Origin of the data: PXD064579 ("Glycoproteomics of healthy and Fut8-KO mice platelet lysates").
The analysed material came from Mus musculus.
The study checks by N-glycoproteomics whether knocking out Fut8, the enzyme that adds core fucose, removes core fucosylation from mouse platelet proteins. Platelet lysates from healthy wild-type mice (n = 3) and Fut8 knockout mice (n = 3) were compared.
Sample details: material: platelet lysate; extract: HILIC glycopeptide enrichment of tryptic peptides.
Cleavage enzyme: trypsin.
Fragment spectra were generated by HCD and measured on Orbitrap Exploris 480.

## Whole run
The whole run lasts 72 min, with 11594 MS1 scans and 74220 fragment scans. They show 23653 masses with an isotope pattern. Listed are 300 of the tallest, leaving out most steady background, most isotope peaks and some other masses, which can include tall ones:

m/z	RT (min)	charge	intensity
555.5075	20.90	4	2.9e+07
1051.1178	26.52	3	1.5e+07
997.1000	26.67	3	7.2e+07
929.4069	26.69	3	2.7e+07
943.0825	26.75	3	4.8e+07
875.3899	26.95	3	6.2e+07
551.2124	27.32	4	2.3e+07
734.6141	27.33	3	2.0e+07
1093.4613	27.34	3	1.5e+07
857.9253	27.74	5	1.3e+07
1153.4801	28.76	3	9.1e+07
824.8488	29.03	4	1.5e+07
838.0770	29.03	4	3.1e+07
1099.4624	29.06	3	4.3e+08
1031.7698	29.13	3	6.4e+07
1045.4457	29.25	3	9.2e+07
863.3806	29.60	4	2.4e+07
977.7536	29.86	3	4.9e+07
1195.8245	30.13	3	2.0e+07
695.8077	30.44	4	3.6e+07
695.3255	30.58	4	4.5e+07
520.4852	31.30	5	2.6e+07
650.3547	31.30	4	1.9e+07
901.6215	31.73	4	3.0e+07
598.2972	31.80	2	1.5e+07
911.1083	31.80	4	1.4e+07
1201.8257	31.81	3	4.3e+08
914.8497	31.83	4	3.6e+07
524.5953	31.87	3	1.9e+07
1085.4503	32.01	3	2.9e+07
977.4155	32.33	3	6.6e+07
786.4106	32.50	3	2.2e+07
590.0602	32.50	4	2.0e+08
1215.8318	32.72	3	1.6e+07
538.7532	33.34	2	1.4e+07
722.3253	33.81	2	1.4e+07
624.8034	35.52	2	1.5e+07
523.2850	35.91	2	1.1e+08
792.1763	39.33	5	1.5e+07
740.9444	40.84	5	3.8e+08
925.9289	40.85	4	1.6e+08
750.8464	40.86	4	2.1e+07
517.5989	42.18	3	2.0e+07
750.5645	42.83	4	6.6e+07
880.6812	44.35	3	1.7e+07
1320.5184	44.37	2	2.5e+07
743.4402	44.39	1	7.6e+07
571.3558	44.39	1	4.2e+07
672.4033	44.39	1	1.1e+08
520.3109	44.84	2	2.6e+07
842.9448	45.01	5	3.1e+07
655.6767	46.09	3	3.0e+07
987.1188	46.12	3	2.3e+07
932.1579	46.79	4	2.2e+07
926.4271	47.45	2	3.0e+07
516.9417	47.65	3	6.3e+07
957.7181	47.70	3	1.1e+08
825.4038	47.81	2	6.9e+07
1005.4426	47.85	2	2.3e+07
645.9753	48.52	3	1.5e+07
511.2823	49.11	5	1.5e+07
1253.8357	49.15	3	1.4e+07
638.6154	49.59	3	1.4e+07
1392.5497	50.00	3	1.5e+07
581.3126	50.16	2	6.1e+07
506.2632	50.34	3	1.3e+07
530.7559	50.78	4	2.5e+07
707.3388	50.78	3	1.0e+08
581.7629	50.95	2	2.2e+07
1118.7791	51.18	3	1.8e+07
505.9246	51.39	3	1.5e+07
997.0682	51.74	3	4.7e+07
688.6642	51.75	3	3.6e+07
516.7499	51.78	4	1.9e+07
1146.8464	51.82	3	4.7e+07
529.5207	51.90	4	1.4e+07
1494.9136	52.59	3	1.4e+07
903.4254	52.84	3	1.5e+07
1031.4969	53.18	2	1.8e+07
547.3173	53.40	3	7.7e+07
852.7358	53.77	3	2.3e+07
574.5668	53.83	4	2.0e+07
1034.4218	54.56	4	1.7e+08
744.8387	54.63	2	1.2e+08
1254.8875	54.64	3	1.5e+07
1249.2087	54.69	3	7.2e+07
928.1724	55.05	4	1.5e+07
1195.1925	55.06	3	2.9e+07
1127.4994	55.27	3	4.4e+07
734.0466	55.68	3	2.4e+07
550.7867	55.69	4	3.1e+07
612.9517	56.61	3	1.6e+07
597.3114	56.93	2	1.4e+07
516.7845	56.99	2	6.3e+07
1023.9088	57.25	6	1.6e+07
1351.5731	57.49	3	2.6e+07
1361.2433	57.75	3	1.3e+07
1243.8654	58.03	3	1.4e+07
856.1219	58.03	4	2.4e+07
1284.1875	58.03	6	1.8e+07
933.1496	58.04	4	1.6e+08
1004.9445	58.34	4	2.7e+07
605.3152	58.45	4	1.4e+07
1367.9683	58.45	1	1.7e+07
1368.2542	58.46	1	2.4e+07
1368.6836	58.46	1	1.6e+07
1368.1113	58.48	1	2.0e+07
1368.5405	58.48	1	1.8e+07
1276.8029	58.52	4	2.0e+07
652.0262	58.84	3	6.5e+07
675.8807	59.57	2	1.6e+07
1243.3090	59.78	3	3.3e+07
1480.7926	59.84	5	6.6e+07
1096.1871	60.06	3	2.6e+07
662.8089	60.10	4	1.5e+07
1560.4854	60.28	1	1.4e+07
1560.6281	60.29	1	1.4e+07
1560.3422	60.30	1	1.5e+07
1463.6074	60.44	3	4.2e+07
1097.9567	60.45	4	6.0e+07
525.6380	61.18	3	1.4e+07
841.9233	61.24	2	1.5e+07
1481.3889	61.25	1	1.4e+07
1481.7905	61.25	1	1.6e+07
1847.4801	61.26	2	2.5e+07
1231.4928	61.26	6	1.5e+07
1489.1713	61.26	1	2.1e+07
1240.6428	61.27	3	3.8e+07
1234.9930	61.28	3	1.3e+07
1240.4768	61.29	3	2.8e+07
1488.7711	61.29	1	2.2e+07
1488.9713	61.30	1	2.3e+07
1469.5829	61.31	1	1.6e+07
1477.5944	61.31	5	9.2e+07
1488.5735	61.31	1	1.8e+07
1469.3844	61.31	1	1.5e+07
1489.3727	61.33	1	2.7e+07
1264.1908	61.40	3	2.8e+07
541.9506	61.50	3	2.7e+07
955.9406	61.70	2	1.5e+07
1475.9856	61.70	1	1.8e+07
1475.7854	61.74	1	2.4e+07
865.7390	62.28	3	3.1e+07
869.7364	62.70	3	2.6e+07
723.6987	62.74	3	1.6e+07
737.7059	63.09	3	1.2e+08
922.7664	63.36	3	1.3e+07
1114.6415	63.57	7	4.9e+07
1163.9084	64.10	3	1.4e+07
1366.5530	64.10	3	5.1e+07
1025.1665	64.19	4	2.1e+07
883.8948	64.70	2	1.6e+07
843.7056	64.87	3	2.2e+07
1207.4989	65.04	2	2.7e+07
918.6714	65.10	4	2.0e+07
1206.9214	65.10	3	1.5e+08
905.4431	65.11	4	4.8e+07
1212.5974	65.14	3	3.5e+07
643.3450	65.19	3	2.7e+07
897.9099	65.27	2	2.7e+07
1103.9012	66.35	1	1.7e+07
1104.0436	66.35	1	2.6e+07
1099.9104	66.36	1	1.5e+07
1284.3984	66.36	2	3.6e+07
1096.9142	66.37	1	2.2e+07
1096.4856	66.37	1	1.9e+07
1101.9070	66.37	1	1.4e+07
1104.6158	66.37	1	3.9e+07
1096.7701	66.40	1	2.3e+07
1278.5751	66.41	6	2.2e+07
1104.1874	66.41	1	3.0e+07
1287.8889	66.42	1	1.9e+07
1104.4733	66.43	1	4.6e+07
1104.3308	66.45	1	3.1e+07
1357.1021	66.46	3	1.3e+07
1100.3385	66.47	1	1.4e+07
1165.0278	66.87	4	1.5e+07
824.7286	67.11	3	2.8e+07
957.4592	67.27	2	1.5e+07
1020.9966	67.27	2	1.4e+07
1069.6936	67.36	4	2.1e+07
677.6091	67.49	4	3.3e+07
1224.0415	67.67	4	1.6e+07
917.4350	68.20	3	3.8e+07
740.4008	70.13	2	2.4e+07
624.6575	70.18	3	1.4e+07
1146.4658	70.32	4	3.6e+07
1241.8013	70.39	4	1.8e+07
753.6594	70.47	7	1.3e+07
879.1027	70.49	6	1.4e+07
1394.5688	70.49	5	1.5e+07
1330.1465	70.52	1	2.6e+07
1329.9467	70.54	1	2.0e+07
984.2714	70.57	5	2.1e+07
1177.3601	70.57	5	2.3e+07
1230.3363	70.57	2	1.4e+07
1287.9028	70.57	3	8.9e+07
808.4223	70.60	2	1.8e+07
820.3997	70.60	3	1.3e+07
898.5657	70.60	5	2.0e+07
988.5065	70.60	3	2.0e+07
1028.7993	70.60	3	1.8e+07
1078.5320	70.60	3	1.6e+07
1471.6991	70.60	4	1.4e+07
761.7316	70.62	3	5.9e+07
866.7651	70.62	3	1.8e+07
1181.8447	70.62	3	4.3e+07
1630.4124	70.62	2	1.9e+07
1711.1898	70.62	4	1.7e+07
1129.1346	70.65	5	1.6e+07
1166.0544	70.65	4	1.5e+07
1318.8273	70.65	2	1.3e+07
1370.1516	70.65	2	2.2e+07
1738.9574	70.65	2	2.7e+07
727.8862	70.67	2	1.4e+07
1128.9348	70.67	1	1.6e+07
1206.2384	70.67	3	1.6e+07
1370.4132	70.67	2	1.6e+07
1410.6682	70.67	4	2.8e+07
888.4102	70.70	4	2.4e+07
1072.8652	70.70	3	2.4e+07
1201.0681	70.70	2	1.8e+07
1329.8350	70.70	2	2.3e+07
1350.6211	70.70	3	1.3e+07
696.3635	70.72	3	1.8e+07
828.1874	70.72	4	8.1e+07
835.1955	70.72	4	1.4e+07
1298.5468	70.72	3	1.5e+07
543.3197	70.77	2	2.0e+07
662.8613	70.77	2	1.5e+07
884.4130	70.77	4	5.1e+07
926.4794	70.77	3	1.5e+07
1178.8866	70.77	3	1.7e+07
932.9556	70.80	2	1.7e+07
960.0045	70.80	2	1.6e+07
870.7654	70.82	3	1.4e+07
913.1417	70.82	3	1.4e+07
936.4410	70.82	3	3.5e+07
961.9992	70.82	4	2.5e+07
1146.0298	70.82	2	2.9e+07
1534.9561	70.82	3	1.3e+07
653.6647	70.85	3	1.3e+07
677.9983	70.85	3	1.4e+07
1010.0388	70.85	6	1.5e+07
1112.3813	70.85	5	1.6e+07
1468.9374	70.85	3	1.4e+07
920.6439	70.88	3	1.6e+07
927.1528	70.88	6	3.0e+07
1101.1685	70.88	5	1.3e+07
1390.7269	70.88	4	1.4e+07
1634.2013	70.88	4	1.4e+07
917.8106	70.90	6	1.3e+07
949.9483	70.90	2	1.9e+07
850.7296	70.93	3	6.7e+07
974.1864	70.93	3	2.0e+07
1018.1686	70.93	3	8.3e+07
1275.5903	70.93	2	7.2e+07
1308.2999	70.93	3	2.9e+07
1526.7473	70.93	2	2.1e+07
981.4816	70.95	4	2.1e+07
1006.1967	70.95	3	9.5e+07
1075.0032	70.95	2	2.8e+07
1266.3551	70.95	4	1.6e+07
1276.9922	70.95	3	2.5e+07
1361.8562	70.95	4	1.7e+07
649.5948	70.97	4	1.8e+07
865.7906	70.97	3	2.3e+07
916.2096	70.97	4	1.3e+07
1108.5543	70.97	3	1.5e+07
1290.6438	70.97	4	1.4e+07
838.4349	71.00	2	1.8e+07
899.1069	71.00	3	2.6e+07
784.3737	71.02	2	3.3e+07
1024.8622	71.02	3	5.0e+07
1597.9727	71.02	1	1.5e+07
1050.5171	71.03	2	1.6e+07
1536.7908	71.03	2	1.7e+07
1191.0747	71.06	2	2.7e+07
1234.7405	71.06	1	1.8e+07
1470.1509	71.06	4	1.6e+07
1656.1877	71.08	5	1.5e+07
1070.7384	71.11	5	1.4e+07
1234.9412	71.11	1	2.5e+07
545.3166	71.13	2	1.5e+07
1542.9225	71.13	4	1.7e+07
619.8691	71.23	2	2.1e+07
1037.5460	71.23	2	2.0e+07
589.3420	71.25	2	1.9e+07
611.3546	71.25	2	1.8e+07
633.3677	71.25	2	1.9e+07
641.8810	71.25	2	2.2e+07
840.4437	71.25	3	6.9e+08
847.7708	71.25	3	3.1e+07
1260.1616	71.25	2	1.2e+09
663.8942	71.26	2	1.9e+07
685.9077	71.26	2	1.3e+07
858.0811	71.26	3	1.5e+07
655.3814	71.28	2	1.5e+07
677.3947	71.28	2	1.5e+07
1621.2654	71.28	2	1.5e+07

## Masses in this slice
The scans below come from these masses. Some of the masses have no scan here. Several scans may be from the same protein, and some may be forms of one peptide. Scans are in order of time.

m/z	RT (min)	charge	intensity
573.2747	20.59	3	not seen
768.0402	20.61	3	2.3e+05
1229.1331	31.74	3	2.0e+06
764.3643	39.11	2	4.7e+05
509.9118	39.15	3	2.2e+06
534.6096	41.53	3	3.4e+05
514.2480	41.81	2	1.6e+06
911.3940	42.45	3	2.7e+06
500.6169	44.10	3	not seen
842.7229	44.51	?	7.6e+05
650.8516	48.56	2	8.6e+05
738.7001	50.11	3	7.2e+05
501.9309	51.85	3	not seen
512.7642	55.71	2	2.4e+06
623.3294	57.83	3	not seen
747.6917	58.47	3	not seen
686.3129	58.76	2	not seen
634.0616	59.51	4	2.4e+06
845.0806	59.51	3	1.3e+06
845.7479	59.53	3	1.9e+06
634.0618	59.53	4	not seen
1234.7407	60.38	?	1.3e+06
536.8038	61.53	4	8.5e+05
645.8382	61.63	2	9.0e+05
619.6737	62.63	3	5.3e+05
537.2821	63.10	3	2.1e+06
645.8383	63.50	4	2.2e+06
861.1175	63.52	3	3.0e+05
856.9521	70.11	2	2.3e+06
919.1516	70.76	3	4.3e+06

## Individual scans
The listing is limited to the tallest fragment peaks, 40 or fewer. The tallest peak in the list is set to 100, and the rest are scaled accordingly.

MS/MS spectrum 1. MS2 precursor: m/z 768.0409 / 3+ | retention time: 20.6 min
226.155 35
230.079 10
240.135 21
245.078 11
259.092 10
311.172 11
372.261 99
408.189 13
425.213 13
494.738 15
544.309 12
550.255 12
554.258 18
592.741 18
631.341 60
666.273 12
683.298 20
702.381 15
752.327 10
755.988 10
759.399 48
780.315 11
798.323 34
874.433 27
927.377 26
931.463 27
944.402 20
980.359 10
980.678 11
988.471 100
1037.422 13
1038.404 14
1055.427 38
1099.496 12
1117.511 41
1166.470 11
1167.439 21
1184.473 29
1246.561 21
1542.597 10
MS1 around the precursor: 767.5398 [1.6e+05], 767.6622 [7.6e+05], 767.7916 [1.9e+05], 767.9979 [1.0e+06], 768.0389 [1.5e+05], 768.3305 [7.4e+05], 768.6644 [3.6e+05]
Fragment ions:
988.471 → y9+
494.738 → y9++
1117.511 → y10+ +E
1246.561 → y11+ +E
1099.496 → y10-H2O+
550.255 → y10-H2O++
Best candidate: VGVDLDESLKEEPSSQQEANK
Reliability: 60%
Also possible: none in contention

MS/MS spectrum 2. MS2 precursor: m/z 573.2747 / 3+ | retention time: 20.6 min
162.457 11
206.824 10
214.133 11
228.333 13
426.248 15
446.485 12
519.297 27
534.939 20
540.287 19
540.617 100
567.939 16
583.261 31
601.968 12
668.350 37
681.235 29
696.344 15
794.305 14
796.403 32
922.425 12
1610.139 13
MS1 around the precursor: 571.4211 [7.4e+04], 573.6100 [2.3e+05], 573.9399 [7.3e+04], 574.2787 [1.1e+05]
Fragment ions:
426.248 → y4+
540.287 → y5+ +N
668.350 → y6+ +Q
796.403 → y7+ +Q
519.297 → y9++ +IK
214.133 → b2+ +RG
681.235 → b6+
794.305 → b7+ +I
922.425 → b8+ +K
583.261 → b6-H3PO4+
696.344 → b7-H3PO4+
540.617 → precursor-H3PO4+++
Best candidate: RGS[Phospho]QGDIKQQNGPPR
Reliability: 95%
Also possible: none in contention

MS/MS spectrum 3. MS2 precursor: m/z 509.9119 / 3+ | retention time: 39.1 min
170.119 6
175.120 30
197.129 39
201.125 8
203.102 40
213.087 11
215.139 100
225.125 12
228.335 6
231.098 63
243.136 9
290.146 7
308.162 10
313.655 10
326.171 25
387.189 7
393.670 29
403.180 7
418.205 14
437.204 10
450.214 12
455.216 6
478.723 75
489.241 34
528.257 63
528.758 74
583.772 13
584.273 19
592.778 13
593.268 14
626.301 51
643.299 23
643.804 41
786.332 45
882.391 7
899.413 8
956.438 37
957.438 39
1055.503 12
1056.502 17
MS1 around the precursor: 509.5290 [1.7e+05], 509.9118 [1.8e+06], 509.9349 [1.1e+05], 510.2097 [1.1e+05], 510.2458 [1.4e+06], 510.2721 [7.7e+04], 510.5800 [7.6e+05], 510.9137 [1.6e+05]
Fragment ions:
175.120 → y1+ +R
290.146 → y2+ +D
418.205 → y3+ +Q
489.241 → y4+ +A
626.301 → y5+ +H
313.655 → y5++
786.332 → y6+ +C[Carbamidomethyl]
393.670 → y6++
899.413 → y7+ +L
450.214 → y7++
956.438 → y8+ +G
478.723 → y8++
1055.503 → y9+ +V
528.257 → y9++
592.778 → y10++ +E
643.299 → y11++ +T
243.136 → b2+ +EI
882.391 → y7-NH3+
583.772 → y10-H2O++
225.125 → b2-H2O+
326.171 → b3-H2O+
455.216 → b4-H2O+
215.139 → a2+
203.102 → TE-CO internal
213.087 → TE-H2O internal
231.098 → TE internal
387.189 → TEVG internal
528.758 → y9++ M+1
584.273 → y10-H2O++ M+1
957.438 → y8+ M+1
Best candidate: EITEVGLC[Carbamidomethyl]HAQDR
Reliability: 99%
Also possible: none in contention

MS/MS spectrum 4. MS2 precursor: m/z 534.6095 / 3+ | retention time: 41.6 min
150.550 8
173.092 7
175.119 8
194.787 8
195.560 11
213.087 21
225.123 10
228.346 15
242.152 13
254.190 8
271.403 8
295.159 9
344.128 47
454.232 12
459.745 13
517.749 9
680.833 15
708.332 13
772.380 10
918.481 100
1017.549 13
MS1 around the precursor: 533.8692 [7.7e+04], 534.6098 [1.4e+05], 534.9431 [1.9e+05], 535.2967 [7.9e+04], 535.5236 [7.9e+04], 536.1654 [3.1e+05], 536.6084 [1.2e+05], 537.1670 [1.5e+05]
Fragment ions:
708.332 → y6+
918.481 → y8+ +PL
459.745 → y8++
1017.549 → y9+ +V
680.833 → y12++ +PDM
242.152 → b2+ +LQ
454.232 → b4+ +PD
225.123 → b2-NH3+
213.087 → PD internal
344.128 → PDM internal
Best candidate: LQPDMVPLGHHTEK
Reliability: 90%
Also possible: none in contention

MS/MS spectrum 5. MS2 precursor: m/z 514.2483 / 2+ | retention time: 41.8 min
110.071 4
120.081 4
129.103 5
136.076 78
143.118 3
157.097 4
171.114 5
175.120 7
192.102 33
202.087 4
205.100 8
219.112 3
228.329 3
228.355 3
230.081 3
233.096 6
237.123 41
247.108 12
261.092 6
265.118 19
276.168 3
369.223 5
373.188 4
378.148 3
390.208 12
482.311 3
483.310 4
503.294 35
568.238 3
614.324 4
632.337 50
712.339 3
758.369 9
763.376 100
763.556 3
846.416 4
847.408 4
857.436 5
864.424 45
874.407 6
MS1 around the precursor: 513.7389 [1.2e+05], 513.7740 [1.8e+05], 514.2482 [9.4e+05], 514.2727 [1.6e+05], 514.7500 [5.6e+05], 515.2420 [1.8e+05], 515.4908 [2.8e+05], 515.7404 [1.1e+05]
Fragment ions:
175.120 → y1+ +R
276.168 → y2+ +T
390.208 → y3+ +N
503.294 → y4+ +I
632.337 → y5+ +E
763.376 → y6+ +M
864.424 → y7+ +T
265.118 → b2+ +YT
614.324 → y5-H2O+
846.416 → y7-H2O+
247.108 → b2-H2O+
378.148 → b3-H2O+
237.123 → a2+
205.100 → TM-CO internal
233.096 → TM internal
261.092 → ME internal
136.076 → immonium Y
Best candidate: YTMEINTR
Reliability: 99%
Also possible: none in contention

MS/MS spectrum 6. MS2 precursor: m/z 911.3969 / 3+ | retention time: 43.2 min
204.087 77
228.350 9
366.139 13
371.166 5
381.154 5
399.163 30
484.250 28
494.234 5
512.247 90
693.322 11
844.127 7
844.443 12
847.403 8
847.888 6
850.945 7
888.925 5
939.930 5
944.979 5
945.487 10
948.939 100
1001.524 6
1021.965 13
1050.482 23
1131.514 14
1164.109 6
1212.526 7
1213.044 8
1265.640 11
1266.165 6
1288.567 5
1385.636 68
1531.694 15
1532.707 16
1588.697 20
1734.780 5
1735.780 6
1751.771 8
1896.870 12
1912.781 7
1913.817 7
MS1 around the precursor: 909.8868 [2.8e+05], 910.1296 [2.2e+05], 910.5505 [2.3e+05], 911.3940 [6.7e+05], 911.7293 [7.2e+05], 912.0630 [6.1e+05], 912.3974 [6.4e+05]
Fragment ions: no assignments
Best candidate: no peptide assigned

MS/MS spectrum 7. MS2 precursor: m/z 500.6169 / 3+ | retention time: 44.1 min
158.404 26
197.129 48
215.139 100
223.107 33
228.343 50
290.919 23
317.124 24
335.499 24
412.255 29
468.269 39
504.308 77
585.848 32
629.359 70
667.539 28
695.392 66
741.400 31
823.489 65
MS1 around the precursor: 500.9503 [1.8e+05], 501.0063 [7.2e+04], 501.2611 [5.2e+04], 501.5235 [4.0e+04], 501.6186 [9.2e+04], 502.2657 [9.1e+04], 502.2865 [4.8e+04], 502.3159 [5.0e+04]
Fragment ions:
468.269 → y4+
695.392 → y6+ +NI
823.489 → y7+ +K
412.255 → y7++
504.308 → y9++ +AI
585.848 → y10++ +Y
629.359 → y11++ +S
215.139 → a2+
Best candidate: EISYAIKNIHGVR
Reliability: 99%
Also possible: none in contention

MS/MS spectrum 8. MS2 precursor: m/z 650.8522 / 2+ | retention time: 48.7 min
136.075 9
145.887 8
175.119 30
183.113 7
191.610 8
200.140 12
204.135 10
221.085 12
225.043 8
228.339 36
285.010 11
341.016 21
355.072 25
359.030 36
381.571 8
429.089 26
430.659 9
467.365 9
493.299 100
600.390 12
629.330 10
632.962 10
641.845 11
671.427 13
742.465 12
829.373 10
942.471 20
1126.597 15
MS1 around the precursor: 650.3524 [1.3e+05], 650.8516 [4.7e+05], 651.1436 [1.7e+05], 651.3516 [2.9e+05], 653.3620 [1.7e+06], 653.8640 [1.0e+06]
Fragment ions:
175.119 → y1+ +R
600.390 → y6+
671.427 → y7+ +A
742.465 → y8+ +A
493.299 → y10++ +SR
829.373 → b9+
942.471 → b10+ +L
1126.597 → b12+ +LA
641.845 → precursor-H2O++
Best candidate: [Acetyl]-GTDSRAAGALLAR
Reliability: 99%
Also possible: none in contention

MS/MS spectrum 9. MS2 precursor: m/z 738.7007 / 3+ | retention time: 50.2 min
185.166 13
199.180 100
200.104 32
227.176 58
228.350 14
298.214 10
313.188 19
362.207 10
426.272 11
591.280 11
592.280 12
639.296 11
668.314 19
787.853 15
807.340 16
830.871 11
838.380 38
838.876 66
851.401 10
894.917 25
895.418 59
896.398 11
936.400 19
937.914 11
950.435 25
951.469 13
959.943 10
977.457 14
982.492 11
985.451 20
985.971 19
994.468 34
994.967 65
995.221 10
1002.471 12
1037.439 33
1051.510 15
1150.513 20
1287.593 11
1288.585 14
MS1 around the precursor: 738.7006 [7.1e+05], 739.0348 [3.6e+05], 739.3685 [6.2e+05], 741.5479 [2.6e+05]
Fragment ions:
362.207 → y3+ +NTK
591.280 → y5+ +ND
807.340 → y7+ +SE
936.400 → y8+ +E
1037.439 → y9+ +T
1150.513 → y10+ +L
1287.593 → y11+ +H
787.853 → y14++ +GTE
838.380 → y15++ +T
894.917 → y16++ +I
994.468 → y18++ +AQ
227.176 → b2+ +IL
298.214 → b3+ +A
426.272 → b4+ +Q
950.435 → y17-NH3++
985.451 → y18-H2O++
199.180 → a2+
200.104 → AQ internal
313.188 → LAQ internal
838.876 → y15++ M+1
994.967 → y18++ M+1
1288.585 → y11+ M+1
Best candidate: ILAQITGTEHLTESENDNTK
Reliability: 99%
Also possible: none in contention

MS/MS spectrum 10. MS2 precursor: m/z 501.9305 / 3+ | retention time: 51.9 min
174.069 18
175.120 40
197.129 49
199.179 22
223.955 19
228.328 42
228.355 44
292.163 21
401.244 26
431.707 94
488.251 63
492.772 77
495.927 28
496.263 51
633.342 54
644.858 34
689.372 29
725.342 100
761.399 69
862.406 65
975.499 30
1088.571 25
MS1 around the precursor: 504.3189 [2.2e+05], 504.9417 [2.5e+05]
Fragment ions:
725.342 → y7+
862.406 → y8+ +H
431.707 → y8++
975.499 → y9+ +L
488.251 → y9++
1088.571 → y10+ +I
644.858 → y12++ +SL
495.927 → precursor-H2O+++
496.263 → precursor-NH3+++
Best candidate: QSSLILHGADFSTK
Reliability: 90%
Also possible: none in contention

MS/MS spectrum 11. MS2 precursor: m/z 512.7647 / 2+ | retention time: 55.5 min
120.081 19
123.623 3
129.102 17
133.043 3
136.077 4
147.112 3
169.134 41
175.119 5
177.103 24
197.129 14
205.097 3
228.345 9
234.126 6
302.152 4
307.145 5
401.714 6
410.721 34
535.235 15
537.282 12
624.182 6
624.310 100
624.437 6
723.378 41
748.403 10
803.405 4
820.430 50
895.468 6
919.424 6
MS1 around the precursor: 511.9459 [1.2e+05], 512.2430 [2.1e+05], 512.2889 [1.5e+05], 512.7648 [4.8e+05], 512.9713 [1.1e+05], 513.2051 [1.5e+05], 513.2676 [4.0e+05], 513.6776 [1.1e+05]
Fragment ions:
175.119 → y1+ +R
537.282 → y4+ +FQS
624.310 → y5+ +S
723.378 → y6+ +V
820.430 → y7+ +P
410.721 → y7++
205.097 → b2+ +GF
302.152 → b3+ +P
803.405 → y7-NH3+
401.714 → y7-H2O++
177.103 → a2+
169.134 → PV-CO internal
197.129 → PV internal
120.081 → immonium F
Best candidate: GFPVSFQSR
Reliability: 99%
Also possible: none in contention

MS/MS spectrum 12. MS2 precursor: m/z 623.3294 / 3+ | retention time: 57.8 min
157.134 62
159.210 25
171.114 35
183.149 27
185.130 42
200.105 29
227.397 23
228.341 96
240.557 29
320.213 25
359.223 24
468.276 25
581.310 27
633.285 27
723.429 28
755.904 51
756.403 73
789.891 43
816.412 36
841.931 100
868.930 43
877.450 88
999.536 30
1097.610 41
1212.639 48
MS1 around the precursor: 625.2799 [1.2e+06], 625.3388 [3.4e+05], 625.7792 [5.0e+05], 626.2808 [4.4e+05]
Fragment ions:
1097.610 → y8+
1212.639 → y9+ +D
755.904 → y12++ +NAL
841.931 → y14++ +GD
877.450 → y15++ +A
185.130 → b2+ +LA
868.930 → y15-NH3++
157.134 → a2+
756.403 → y12++ M+1
Best candidate: LAGDNALDVFQKYREK via the M+1 peak
Reliability: 90%
Also possible: none in contention

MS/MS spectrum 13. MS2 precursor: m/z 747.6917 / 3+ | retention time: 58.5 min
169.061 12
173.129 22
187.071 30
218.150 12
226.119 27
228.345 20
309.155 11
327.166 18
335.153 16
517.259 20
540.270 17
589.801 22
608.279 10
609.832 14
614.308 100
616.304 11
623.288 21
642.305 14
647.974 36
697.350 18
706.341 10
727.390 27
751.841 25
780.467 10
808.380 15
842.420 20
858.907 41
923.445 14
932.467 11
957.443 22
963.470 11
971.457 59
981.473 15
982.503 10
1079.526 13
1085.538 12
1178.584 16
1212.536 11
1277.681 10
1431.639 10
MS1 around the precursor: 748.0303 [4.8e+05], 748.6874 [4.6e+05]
Fragment ions:
517.259 → y4+
614.308 → y5+ +P
727.390 → y6+ +L
842.420 → y7+ +D
957.443 → y8+ +D
1085.538 → y9+ +K
623.288 → y10++ +C[Carbamidomethyl]
1431.639 → y12+ +AD
751.841 → y13++ +A
808.380 → y14++ +I
858.907 → y15++ +T
971.457 → y17++ +PQ
647.974 → y17+++
187.071 → b2+ +EG
169.061 → b2-H2O+
226.119 → PQ internal
309.155 → PPN internal
327.166 → PQT internal
Best candidate: EGLPQTIAADC[Carbamidomethyl]KDDLPPNMR
Reliability: 99%
Also possible: none in contention

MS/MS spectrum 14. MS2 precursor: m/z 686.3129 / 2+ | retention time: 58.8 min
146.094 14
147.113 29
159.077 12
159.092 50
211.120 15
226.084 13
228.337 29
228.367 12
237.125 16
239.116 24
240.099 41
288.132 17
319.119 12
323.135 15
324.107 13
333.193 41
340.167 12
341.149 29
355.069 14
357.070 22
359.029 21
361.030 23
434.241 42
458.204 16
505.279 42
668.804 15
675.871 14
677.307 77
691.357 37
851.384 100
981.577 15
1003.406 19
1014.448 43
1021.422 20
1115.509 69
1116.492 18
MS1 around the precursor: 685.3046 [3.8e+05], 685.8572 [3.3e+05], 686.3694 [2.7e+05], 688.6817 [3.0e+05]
Fragment ions:
147.113 → y1+ +K
333.193 → y2+ +W
434.241 → y3+ +T
505.279 → y4+ +A
691.357 → y5+ +W
851.384 → y6+ +C[Carbamidomethyl]
1014.448 → y7+ +Y
1115.509 → y8+ +T
239.116 → b2-H2O+
240.099 → b2-NH3+
340.167 → b3-H2O+
341.149 → b3-NH3+
1021.422 → b8-H2O+
677.307 → precursor-H2O++
288.132 → TW internal
159.092 → immonium W
Best candidate: QQTYC[Carbamidomethyl]WATWK
Reliability: 99%
Also possible: none in contention

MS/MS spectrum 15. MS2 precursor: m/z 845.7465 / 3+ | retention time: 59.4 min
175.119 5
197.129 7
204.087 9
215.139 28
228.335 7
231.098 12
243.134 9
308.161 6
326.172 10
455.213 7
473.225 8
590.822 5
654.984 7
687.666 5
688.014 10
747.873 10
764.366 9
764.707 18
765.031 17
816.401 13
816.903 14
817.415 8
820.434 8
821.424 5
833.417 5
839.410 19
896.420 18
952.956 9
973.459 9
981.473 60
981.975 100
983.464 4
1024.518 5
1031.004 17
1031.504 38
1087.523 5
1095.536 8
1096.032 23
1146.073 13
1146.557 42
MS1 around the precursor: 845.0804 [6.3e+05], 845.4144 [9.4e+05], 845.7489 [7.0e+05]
Fragment ions:
175.119 → y1+ +R
820.434 → y7+
1024.518 → y9+ +GF
590.822 → y10++ +R
747.873 → y13++ +AQD
816.401 → y14++ +H
896.420 → y15++ +C[Carbamidomethyl]
952.956 → y16++ +L
981.473 → y17++ +G
1031.004 → y18++ +V
1095.536 → y19++ +E
1146.073 → y20++ +T
764.366 → y20+++
243.134 → b2+ +EI
473.225 → b4+ +TE
326.172 → b3-H2O+
455.213 → b4-H2O+
215.139 → a2+
839.410 → precursor-NH3+++
197.129 → PV internal
231.098 → TE internal
764.707 → y20+++ M+1
816.903 → y14++ M+1
981.975 → y17++ M+1
1031.504 → y18++ M+1
1096.032 → y19++ M+1
Best candidate: EITEVGLC[Carbamidomethyl]HAQDRGFPVSFQSR via the M+2 peak
Reliability: 99%
Also possible: none in contention

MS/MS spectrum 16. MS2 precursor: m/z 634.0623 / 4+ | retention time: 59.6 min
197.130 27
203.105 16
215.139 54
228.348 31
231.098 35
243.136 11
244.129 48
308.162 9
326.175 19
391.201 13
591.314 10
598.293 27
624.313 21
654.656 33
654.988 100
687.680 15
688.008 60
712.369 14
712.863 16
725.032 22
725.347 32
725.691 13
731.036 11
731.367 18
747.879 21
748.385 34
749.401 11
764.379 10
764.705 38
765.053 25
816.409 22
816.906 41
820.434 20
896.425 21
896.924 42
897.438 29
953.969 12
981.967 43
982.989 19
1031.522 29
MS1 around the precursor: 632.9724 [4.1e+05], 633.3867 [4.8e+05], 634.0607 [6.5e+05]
Against scan 3, this peptide measures about 1005.51 Da heavier. Recurring here: that scan's b2+. Moved by the same mass, divided by the ion's charge: scan 3's y5++ to 816.409 (y14++ here), y6++ to 896.425 (y15++ here).
Fragment ions:
624.313 → y5+
820.434 → y7+ +PV
712.369 → y12++
747.879 → y13++ +A
816.409 → y14++ +H
896.425 → y15++ +C[Carbamidomethyl]
654.656 → y17+++ +GL
687.680 → y18+++ +V
764.379 → y20+++ +TE
243.136 → b2+ +EI
326.175 → b3-H2O+
896.924 → b16-H2O++
215.139 → a2+
748.385 → y13++ M+1
816.906 → y14++ M+1
Best candidate: EITEVGLC[Carbamidomethyl]HAQDRGFPVSFQSR
Reliability: 90%
Also possible: none in contention

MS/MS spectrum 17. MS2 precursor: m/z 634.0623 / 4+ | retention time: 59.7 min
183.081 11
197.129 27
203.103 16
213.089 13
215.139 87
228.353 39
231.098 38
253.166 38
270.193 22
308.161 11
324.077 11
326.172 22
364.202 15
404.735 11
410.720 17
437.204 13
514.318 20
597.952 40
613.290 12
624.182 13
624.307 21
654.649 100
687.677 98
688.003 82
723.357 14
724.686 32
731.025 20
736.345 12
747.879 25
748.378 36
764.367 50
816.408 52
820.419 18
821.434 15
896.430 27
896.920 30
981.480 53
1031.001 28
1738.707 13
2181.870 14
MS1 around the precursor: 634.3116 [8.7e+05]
The same precursor as scan 16 and at about the same time. Shared peaks include scan 16's y5+, y7+, y13++, y14++, y15++, y17+++, y18+++ and y20+++.
Fragment ions:
624.307 → y5+
820.419 → y7+ +PV
410.720 → y7++
747.879 → y13++
816.408 → y14++ +H
896.430 → y15++ +C[Carbamidomethyl]
597.952 → y15+++
981.480 → y17++ +GL
654.649 → y17+++
1031.001 → y18++ +V
687.677 → y18+++
764.367 → y20+++ +TE
326.172 → b3-H2O+
896.920 → b16-H2O++
215.139 → a2+
197.129 → PV internal
203.103 → TE-CO internal
213.089 → TE-H2O internal
231.098 → TE internal
748.378 → y13++ M+1
Best candidate: EITEVGLC[Carbamidomethyl]HAQDRGFPVSFQSR
Reliability: 90%
Also possible: none in contention

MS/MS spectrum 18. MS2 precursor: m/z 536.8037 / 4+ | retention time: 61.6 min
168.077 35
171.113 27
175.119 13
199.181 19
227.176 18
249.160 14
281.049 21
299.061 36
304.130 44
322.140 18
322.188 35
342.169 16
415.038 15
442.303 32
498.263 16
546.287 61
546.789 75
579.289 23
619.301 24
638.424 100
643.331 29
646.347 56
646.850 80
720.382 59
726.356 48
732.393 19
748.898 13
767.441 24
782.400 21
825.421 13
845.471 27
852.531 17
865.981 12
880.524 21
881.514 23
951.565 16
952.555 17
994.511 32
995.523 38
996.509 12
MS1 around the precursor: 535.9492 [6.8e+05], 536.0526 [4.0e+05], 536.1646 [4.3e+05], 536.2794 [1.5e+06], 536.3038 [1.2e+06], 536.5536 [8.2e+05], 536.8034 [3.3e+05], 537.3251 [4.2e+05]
Fragment ions:
175.119 → y1+ +R
995.523 → y8+
498.263 → y8++
546.789 → y9++ +P
646.850 → y11++ +IS
227.176 → b2+ +LI
249.160 → b4++ +NR
852.531 → b7+ +LLE
199.181 → a2+
Best candidate: LINRLLEISPFMLSGRER
Reliability: 90%
Also possible: none in contention

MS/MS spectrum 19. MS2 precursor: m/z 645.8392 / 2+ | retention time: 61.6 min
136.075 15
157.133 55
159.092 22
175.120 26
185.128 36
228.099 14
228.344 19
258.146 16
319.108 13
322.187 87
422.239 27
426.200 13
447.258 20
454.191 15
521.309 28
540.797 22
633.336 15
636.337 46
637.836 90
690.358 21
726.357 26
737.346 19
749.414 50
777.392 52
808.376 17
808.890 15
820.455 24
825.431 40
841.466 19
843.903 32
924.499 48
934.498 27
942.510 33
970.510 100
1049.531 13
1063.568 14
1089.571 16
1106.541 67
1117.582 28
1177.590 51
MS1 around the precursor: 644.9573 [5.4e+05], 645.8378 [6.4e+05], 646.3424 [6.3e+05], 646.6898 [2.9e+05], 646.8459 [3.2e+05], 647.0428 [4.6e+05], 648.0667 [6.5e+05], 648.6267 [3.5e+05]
Fragment ions:
422.239 → y3+ +FQK
521.309 → y4+ +V
636.337 → y5+ +D
749.414 → y6+ +L
820.455 → y7+ +A
934.498 → y8+ +N
1049.531 → y9+ +D
1106.541 → y10+ +G
1177.590 → y11+ +A
185.128 → b2+ +LA
258.146 → y2-NH3+
454.191 → b5-NH3+
157.133 → a2+
Best candidate: LAGDNALDVFQK
Reliability: 99%
Also possible: none in contention

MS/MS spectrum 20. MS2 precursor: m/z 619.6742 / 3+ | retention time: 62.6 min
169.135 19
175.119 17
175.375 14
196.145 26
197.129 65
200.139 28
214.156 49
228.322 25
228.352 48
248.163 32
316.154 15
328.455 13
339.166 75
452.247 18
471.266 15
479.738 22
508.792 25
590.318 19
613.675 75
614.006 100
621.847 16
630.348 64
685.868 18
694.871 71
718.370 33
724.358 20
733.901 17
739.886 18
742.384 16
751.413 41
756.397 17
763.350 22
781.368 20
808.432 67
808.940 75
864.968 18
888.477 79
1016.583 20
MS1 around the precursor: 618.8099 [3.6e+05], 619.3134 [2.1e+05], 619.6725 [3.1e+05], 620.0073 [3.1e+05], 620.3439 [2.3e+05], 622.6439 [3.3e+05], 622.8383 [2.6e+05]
Fragment ions:
248.163 → y2+ +TK
590.318 → y5+ +NDL
718.370 → y6+ +Q
888.477 → y8+ +GI
1016.583 → y9+ +K
508.792 → y9++
630.348 → y12++ +GSV
694.871 → y13++ +E
751.413 → y14++ +L
808.432 → y15++ +N
864.968 → y16++ +I
742.384 → b7+
621.847 → y12-NH3++
685.868 → y13-H2O++
339.166 → b3-NH3+
452.247 → b4-NH3+
724.358 → b7-H2O+
739.886 → b14-H2O++
214.156 → a2+
613.675 → precursor-H2O+++
614.006 → precursor-NH3+++
808.940 → y15++ M+1
Best candidate: QINLEGSVKGIQNDLTK
Reliability: 99%
Also possible: none in contention

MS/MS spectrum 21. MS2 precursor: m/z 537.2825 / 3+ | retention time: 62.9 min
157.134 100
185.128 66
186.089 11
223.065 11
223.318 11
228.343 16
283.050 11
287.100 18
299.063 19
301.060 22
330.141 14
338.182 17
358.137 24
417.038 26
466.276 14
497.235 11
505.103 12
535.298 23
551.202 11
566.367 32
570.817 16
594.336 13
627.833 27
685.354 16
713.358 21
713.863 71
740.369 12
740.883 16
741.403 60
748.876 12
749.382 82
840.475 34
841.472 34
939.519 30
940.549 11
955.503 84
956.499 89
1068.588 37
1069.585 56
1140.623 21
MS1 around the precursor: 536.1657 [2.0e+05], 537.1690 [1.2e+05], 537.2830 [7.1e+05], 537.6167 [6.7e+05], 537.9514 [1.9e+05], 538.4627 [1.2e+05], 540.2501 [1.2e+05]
Compared with scan 19, the neutral mass is about 319.16 Da heavier. The peaks in common include that scan's b2+. Shifted by that mass: that scan's y3+ to 741.403 (y5+ here), y4+ to 840.475 (y6+ here), y5+ to 955.503 (y7+ here), y6+ to 1068.588 (y8+ here).
Fragment ions:
338.182 → y2+ +YR
466.276 → y3+ +K
594.336 → y4+ +Q
741.403 → y5+ +F
840.475 → y6+ +V
955.503 → y7+ +D
1068.588 → y8+ +L
713.358 → y12++
748.876 → y13++ +A
185.128 → b2+ +LA
740.369 → y13-NH3++
627.833 → b12-H2O++
157.134 → a2+
186.089 → NA internal
287.100 → GDN internal
358.137 → AGDN internal
841.472 → y6+ M+1
956.499 → y7+ M+1
Best candidate: LAGDNALDVFQKYR
Reliability: 99%
Also possible: none in contention

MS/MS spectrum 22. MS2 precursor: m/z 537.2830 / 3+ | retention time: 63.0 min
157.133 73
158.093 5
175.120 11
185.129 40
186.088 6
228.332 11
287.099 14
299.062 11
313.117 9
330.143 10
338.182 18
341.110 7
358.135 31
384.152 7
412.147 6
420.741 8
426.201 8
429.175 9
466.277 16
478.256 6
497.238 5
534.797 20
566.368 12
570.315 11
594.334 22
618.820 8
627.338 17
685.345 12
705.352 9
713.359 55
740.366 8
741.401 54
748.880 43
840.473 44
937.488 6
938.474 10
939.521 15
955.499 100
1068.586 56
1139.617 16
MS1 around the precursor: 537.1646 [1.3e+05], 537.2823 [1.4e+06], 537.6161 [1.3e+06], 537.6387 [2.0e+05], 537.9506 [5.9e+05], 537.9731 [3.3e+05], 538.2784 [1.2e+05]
The same precursor as scan 21 and at about the same time. Shared peaks include scan 21's y3+, y4+, y5+, y6+, y7+, y8+, y12++ and y13++.
Fragment ions:
175.120 → y1+ +R
338.182 → y2+ +Y
466.277 → y3+ +K
594.334 → y4+ +Q
741.401 → y5+ +F
840.473 → y6+ +V
420.741 → y6++
955.499 → y7+ +D
478.256 → y7++
1068.586 → y8+ +L
534.797 → y8++
1139.617 → y9+ +A
570.315 → y9++
627.338 → y10++ +N
713.359 → y12++ +GD
748.880 → y13++ +A
185.129 → b2+ +LA
158.093 → y1-NH3+
937.488 → y7-H2O+
938.474 → y7-NH3+
618.820 → y10-NH3++
740.366 → y13-NH3++
157.133 → a2+
186.088 → NA internal
287.099 → GDN internal
358.135 → AGDN internal
Best candidate: LAGDNALDVFQKYR
Reliability: 99%
Also possible: none in contention

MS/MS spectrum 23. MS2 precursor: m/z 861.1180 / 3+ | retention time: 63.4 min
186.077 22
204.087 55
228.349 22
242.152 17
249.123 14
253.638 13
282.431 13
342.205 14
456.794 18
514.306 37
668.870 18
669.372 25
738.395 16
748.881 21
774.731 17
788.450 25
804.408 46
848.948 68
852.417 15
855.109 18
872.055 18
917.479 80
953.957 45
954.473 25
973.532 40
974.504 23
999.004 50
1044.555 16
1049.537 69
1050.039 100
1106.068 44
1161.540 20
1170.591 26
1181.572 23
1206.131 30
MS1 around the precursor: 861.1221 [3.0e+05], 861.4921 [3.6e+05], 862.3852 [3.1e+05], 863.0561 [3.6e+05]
Fragment ions:
456.794 → y8++
514.306 → y9++ +D
668.870 → y12++ +PPD
748.881 → y13++ +C[Carbamidomethyl]
848.948 → y15++ +SL
917.479 → y16++ +H
999.004 → y17++ +Y
1049.537 → y18++ +T
1106.068 → y19++ +L
242.152 → b3+ +AVA
954.473 → b9-NH3+
855.109 → precursor-NH3+++
669.372 → y12++ M+1
1050.039 → y18++ M+1
Best candidate: AVAQLTYHSLC[Carbamidomethyl]PPDDLANRGLLR via the M+1 peak
Reliability: 80%
Also possible: AVAQ[Deamidated]LTYHSLC[Carbamidomethyl]PPDDLANRGLLR [5%]

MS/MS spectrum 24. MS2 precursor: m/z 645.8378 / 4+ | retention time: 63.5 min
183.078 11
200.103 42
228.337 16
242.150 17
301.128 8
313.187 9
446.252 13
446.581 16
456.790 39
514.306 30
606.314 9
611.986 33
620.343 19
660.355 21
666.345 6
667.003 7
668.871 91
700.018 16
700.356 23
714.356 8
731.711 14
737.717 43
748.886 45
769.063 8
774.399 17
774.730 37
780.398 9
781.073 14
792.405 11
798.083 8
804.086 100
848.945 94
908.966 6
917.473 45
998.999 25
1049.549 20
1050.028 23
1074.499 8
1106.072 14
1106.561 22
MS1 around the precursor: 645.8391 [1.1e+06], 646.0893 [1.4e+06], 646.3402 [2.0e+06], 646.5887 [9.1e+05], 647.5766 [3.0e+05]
Fragment ions:
456.790 → y8++
514.306 → y9++ +D
620.343 → y11++ +PD
668.871 → y12++ +P
446.252 → y12+++
748.886 → y13++ +C[Carbamidomethyl]
848.945 → y15++ +SL
917.473 → y16++ +H
611.986 → y16+++
998.999 → y17++ +Y
666.345 → y17+++
700.018 → y18+++ +T
1106.072 → y19++ +L
737.717 → y19+++
780.398 → y20+++ +Q
804.086 → y21+++ +A
242.150 → b3+ +AVA
660.355 → y12-NH3++
908.966 → y16-NH3++
200.103 → AQ internal
301.128 → YH internal
313.187 → AQL internal
700.356 → y18+++ M+1
Best candidate: AVAQLTYHSLC[Carbamidomethyl]PPDDLANRGLLR
Reliability: 99%
Also possible: none in contention

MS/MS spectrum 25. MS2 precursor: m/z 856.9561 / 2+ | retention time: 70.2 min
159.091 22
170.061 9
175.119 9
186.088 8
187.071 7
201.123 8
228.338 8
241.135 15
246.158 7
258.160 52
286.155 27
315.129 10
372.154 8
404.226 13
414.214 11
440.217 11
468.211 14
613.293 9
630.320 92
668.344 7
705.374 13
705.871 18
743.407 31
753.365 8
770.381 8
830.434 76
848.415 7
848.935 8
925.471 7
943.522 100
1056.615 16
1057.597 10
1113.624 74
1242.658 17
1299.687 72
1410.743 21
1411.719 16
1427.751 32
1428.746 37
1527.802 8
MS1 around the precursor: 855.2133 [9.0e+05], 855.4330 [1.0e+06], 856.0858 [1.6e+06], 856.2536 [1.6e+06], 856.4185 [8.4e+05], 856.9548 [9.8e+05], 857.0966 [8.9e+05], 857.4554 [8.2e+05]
Fragment ions:
175.119 → y1+ +R
246.158 → y2+ +A
404.226 → y4+ +GT
630.320 → y6+ +PE
743.407 → y7+ +L
830.434 → y8+ +S
943.522 → y9+ +L
1056.615 → y10+ +I
1113.624 → y11+ +G
1242.658 → y12+ +E
1299.687 → y13+ +G
1427.751 → y14+ +Q
286.155 → b2+ +WV
414.214 → b3+ +Q
770.381 → b7+
613.293 → y6-NH3+
1410.743 → y14-NH3+
705.374 → y14-H2O++
705.871 → y14-NH3++
753.365 → b7-NH3+
258.160 → a2+
186.088 → QG internal
187.071 → GE internal
201.123 → LS internal
315.129 → QGE internal
372.154 → QGEG internal
159.091 → immonium W
1428.746 → y14+ M+1
Best candidate: WVQGEGILSLPEGTAR
Reliability: 99%
Also possible: none in contention

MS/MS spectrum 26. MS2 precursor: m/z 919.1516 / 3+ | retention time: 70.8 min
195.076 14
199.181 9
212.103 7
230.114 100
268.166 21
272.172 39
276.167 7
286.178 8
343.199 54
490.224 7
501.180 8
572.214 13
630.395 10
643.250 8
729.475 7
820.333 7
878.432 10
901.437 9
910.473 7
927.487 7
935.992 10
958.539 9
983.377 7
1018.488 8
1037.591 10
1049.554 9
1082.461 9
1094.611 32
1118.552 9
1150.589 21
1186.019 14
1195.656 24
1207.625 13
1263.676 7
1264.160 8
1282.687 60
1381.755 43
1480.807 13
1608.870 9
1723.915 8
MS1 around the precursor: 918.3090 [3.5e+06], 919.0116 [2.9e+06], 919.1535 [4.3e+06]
Fragment ions:
276.167 → y2+ +TR
630.395 → y5+ +QLL
1037.591 → y10+
1094.611 → y11+ +G
1195.656 → y12+ +T
1282.687 → y13+ +S
1381.755 → y14+ +V
1480.807 → y15+ +V
1608.870 → y16+ +Q
1723.915 → y17+ +D
935.992 → y18++ +F
1049.554 → y21++ +GGI
1150.589 → y23++ +SD
1263.676 → y25++ +LI
230.114 → b2+ +TQ
343.199 → b3+ +L
927.487 → y18-NH3++
212.103 → b2-H2O+
1118.552 → b23-H2O++
268.166 → VVS-H2O internal
286.178 → VVS internal
Best candidate: TQLISDGGIFDQVVSTGGGGHVQLLTR
Reliability: 99%
Also possible: none in contention

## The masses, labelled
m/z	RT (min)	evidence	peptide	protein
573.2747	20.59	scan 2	RGS[Phospho]QGDIKQQNGPPR	Pdlim5
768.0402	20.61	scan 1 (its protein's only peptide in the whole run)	VGVDLDESLKEEPSSQQEANK (uncertain)	Slc9a9, if the peptide is right (rests on one peptide)
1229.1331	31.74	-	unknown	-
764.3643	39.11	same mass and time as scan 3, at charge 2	EITEVGLC[Carbamidomethyl]HAQDR	Alox12
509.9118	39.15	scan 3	EITEVGLC[Carbamidomethyl]HAQDR	Alox12
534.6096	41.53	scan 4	LQPDMVPLGHHTEK	Alox12
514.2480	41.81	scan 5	YTMEINTR	Alox12
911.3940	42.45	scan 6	unknown	-
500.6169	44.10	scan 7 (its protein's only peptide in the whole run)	EISYAIKNIHGVR	Dnm2 (rests on one peptide)
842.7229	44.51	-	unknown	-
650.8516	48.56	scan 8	[Acetyl]-GTDSRAAGALLAR	Gclm
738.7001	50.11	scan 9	ILAQITGTEHLTESENDNTK	Pdlim5
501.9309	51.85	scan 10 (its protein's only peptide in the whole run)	QSSLILHGADFSTK	Angpt1 (rests on one peptide)
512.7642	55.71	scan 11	GFPVSFQSR	Alox12
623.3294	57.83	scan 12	LAGDNALDVFQKYREK via the M+1 peak	Alox12
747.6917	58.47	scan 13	EGLPQTIAADC[Carbamidomethyl]KDDLPPNMR	Alox12
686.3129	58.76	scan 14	QQTYC[Carbamidomethyl]WATWK	Alox12
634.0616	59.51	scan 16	EITEVGLC[Carbamidomethyl]HAQDRGFPVSFQSR	Alox12
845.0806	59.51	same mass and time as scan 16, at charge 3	EITEVGLC[Carbamidomethyl]HAQDRGFPVSFQSR	Alox12
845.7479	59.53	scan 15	EITEVGLC[Carbamidomethyl]HAQDRGFPVSFQSR via the M+2 peak	Alox12
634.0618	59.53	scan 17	EITEVGLC[Carbamidomethyl]HAQDRGFPVSFQSR	Alox12
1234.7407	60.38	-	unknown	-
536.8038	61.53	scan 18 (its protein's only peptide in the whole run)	LINRLLEISPFMLSGRER	Lrrk2 (rests on one peptide)
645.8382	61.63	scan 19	LAGDNALDVFQK	Alox12
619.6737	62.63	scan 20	QINLEGSVKGIQNDLTK	Cavin2
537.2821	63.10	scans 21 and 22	LAGDNALDVFQKYR	Alox12
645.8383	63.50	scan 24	AVAQLTYHSLC[Carbamidomethyl]PPDDLANRGLLR	Alox12
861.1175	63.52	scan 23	AVAQLTYHSLC[Carbamidomethyl]PPDDLANRGLLR via the M+1 peak (uncertain)	Alox12
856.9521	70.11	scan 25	WVQGEGILSLPEGTAR	Alox12
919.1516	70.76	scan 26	TQLISDGGIFDQVVSTGGGGHVQLLTR	Alox12

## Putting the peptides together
- Scans 2 and 9: 2 peptides of PDZ and LIM domain protein 5 (Pdlim5, Q8CI51). These scans cover residues 226-240 and 285-304 of its 591 residues.
- Scans 3, 4, 5, 11, 12, 13, 14, 15, 16, 17, 19, 21, 22, 23, 24, 25 and 26: 13 peptides of Polyunsaturated fatty acid lipoxygenase ALOX12 (Alox12, P39655). These scans cover residues 99-130, 136-165, 395-402, 405-454, 501-522 and 600-613 of its 663 residues.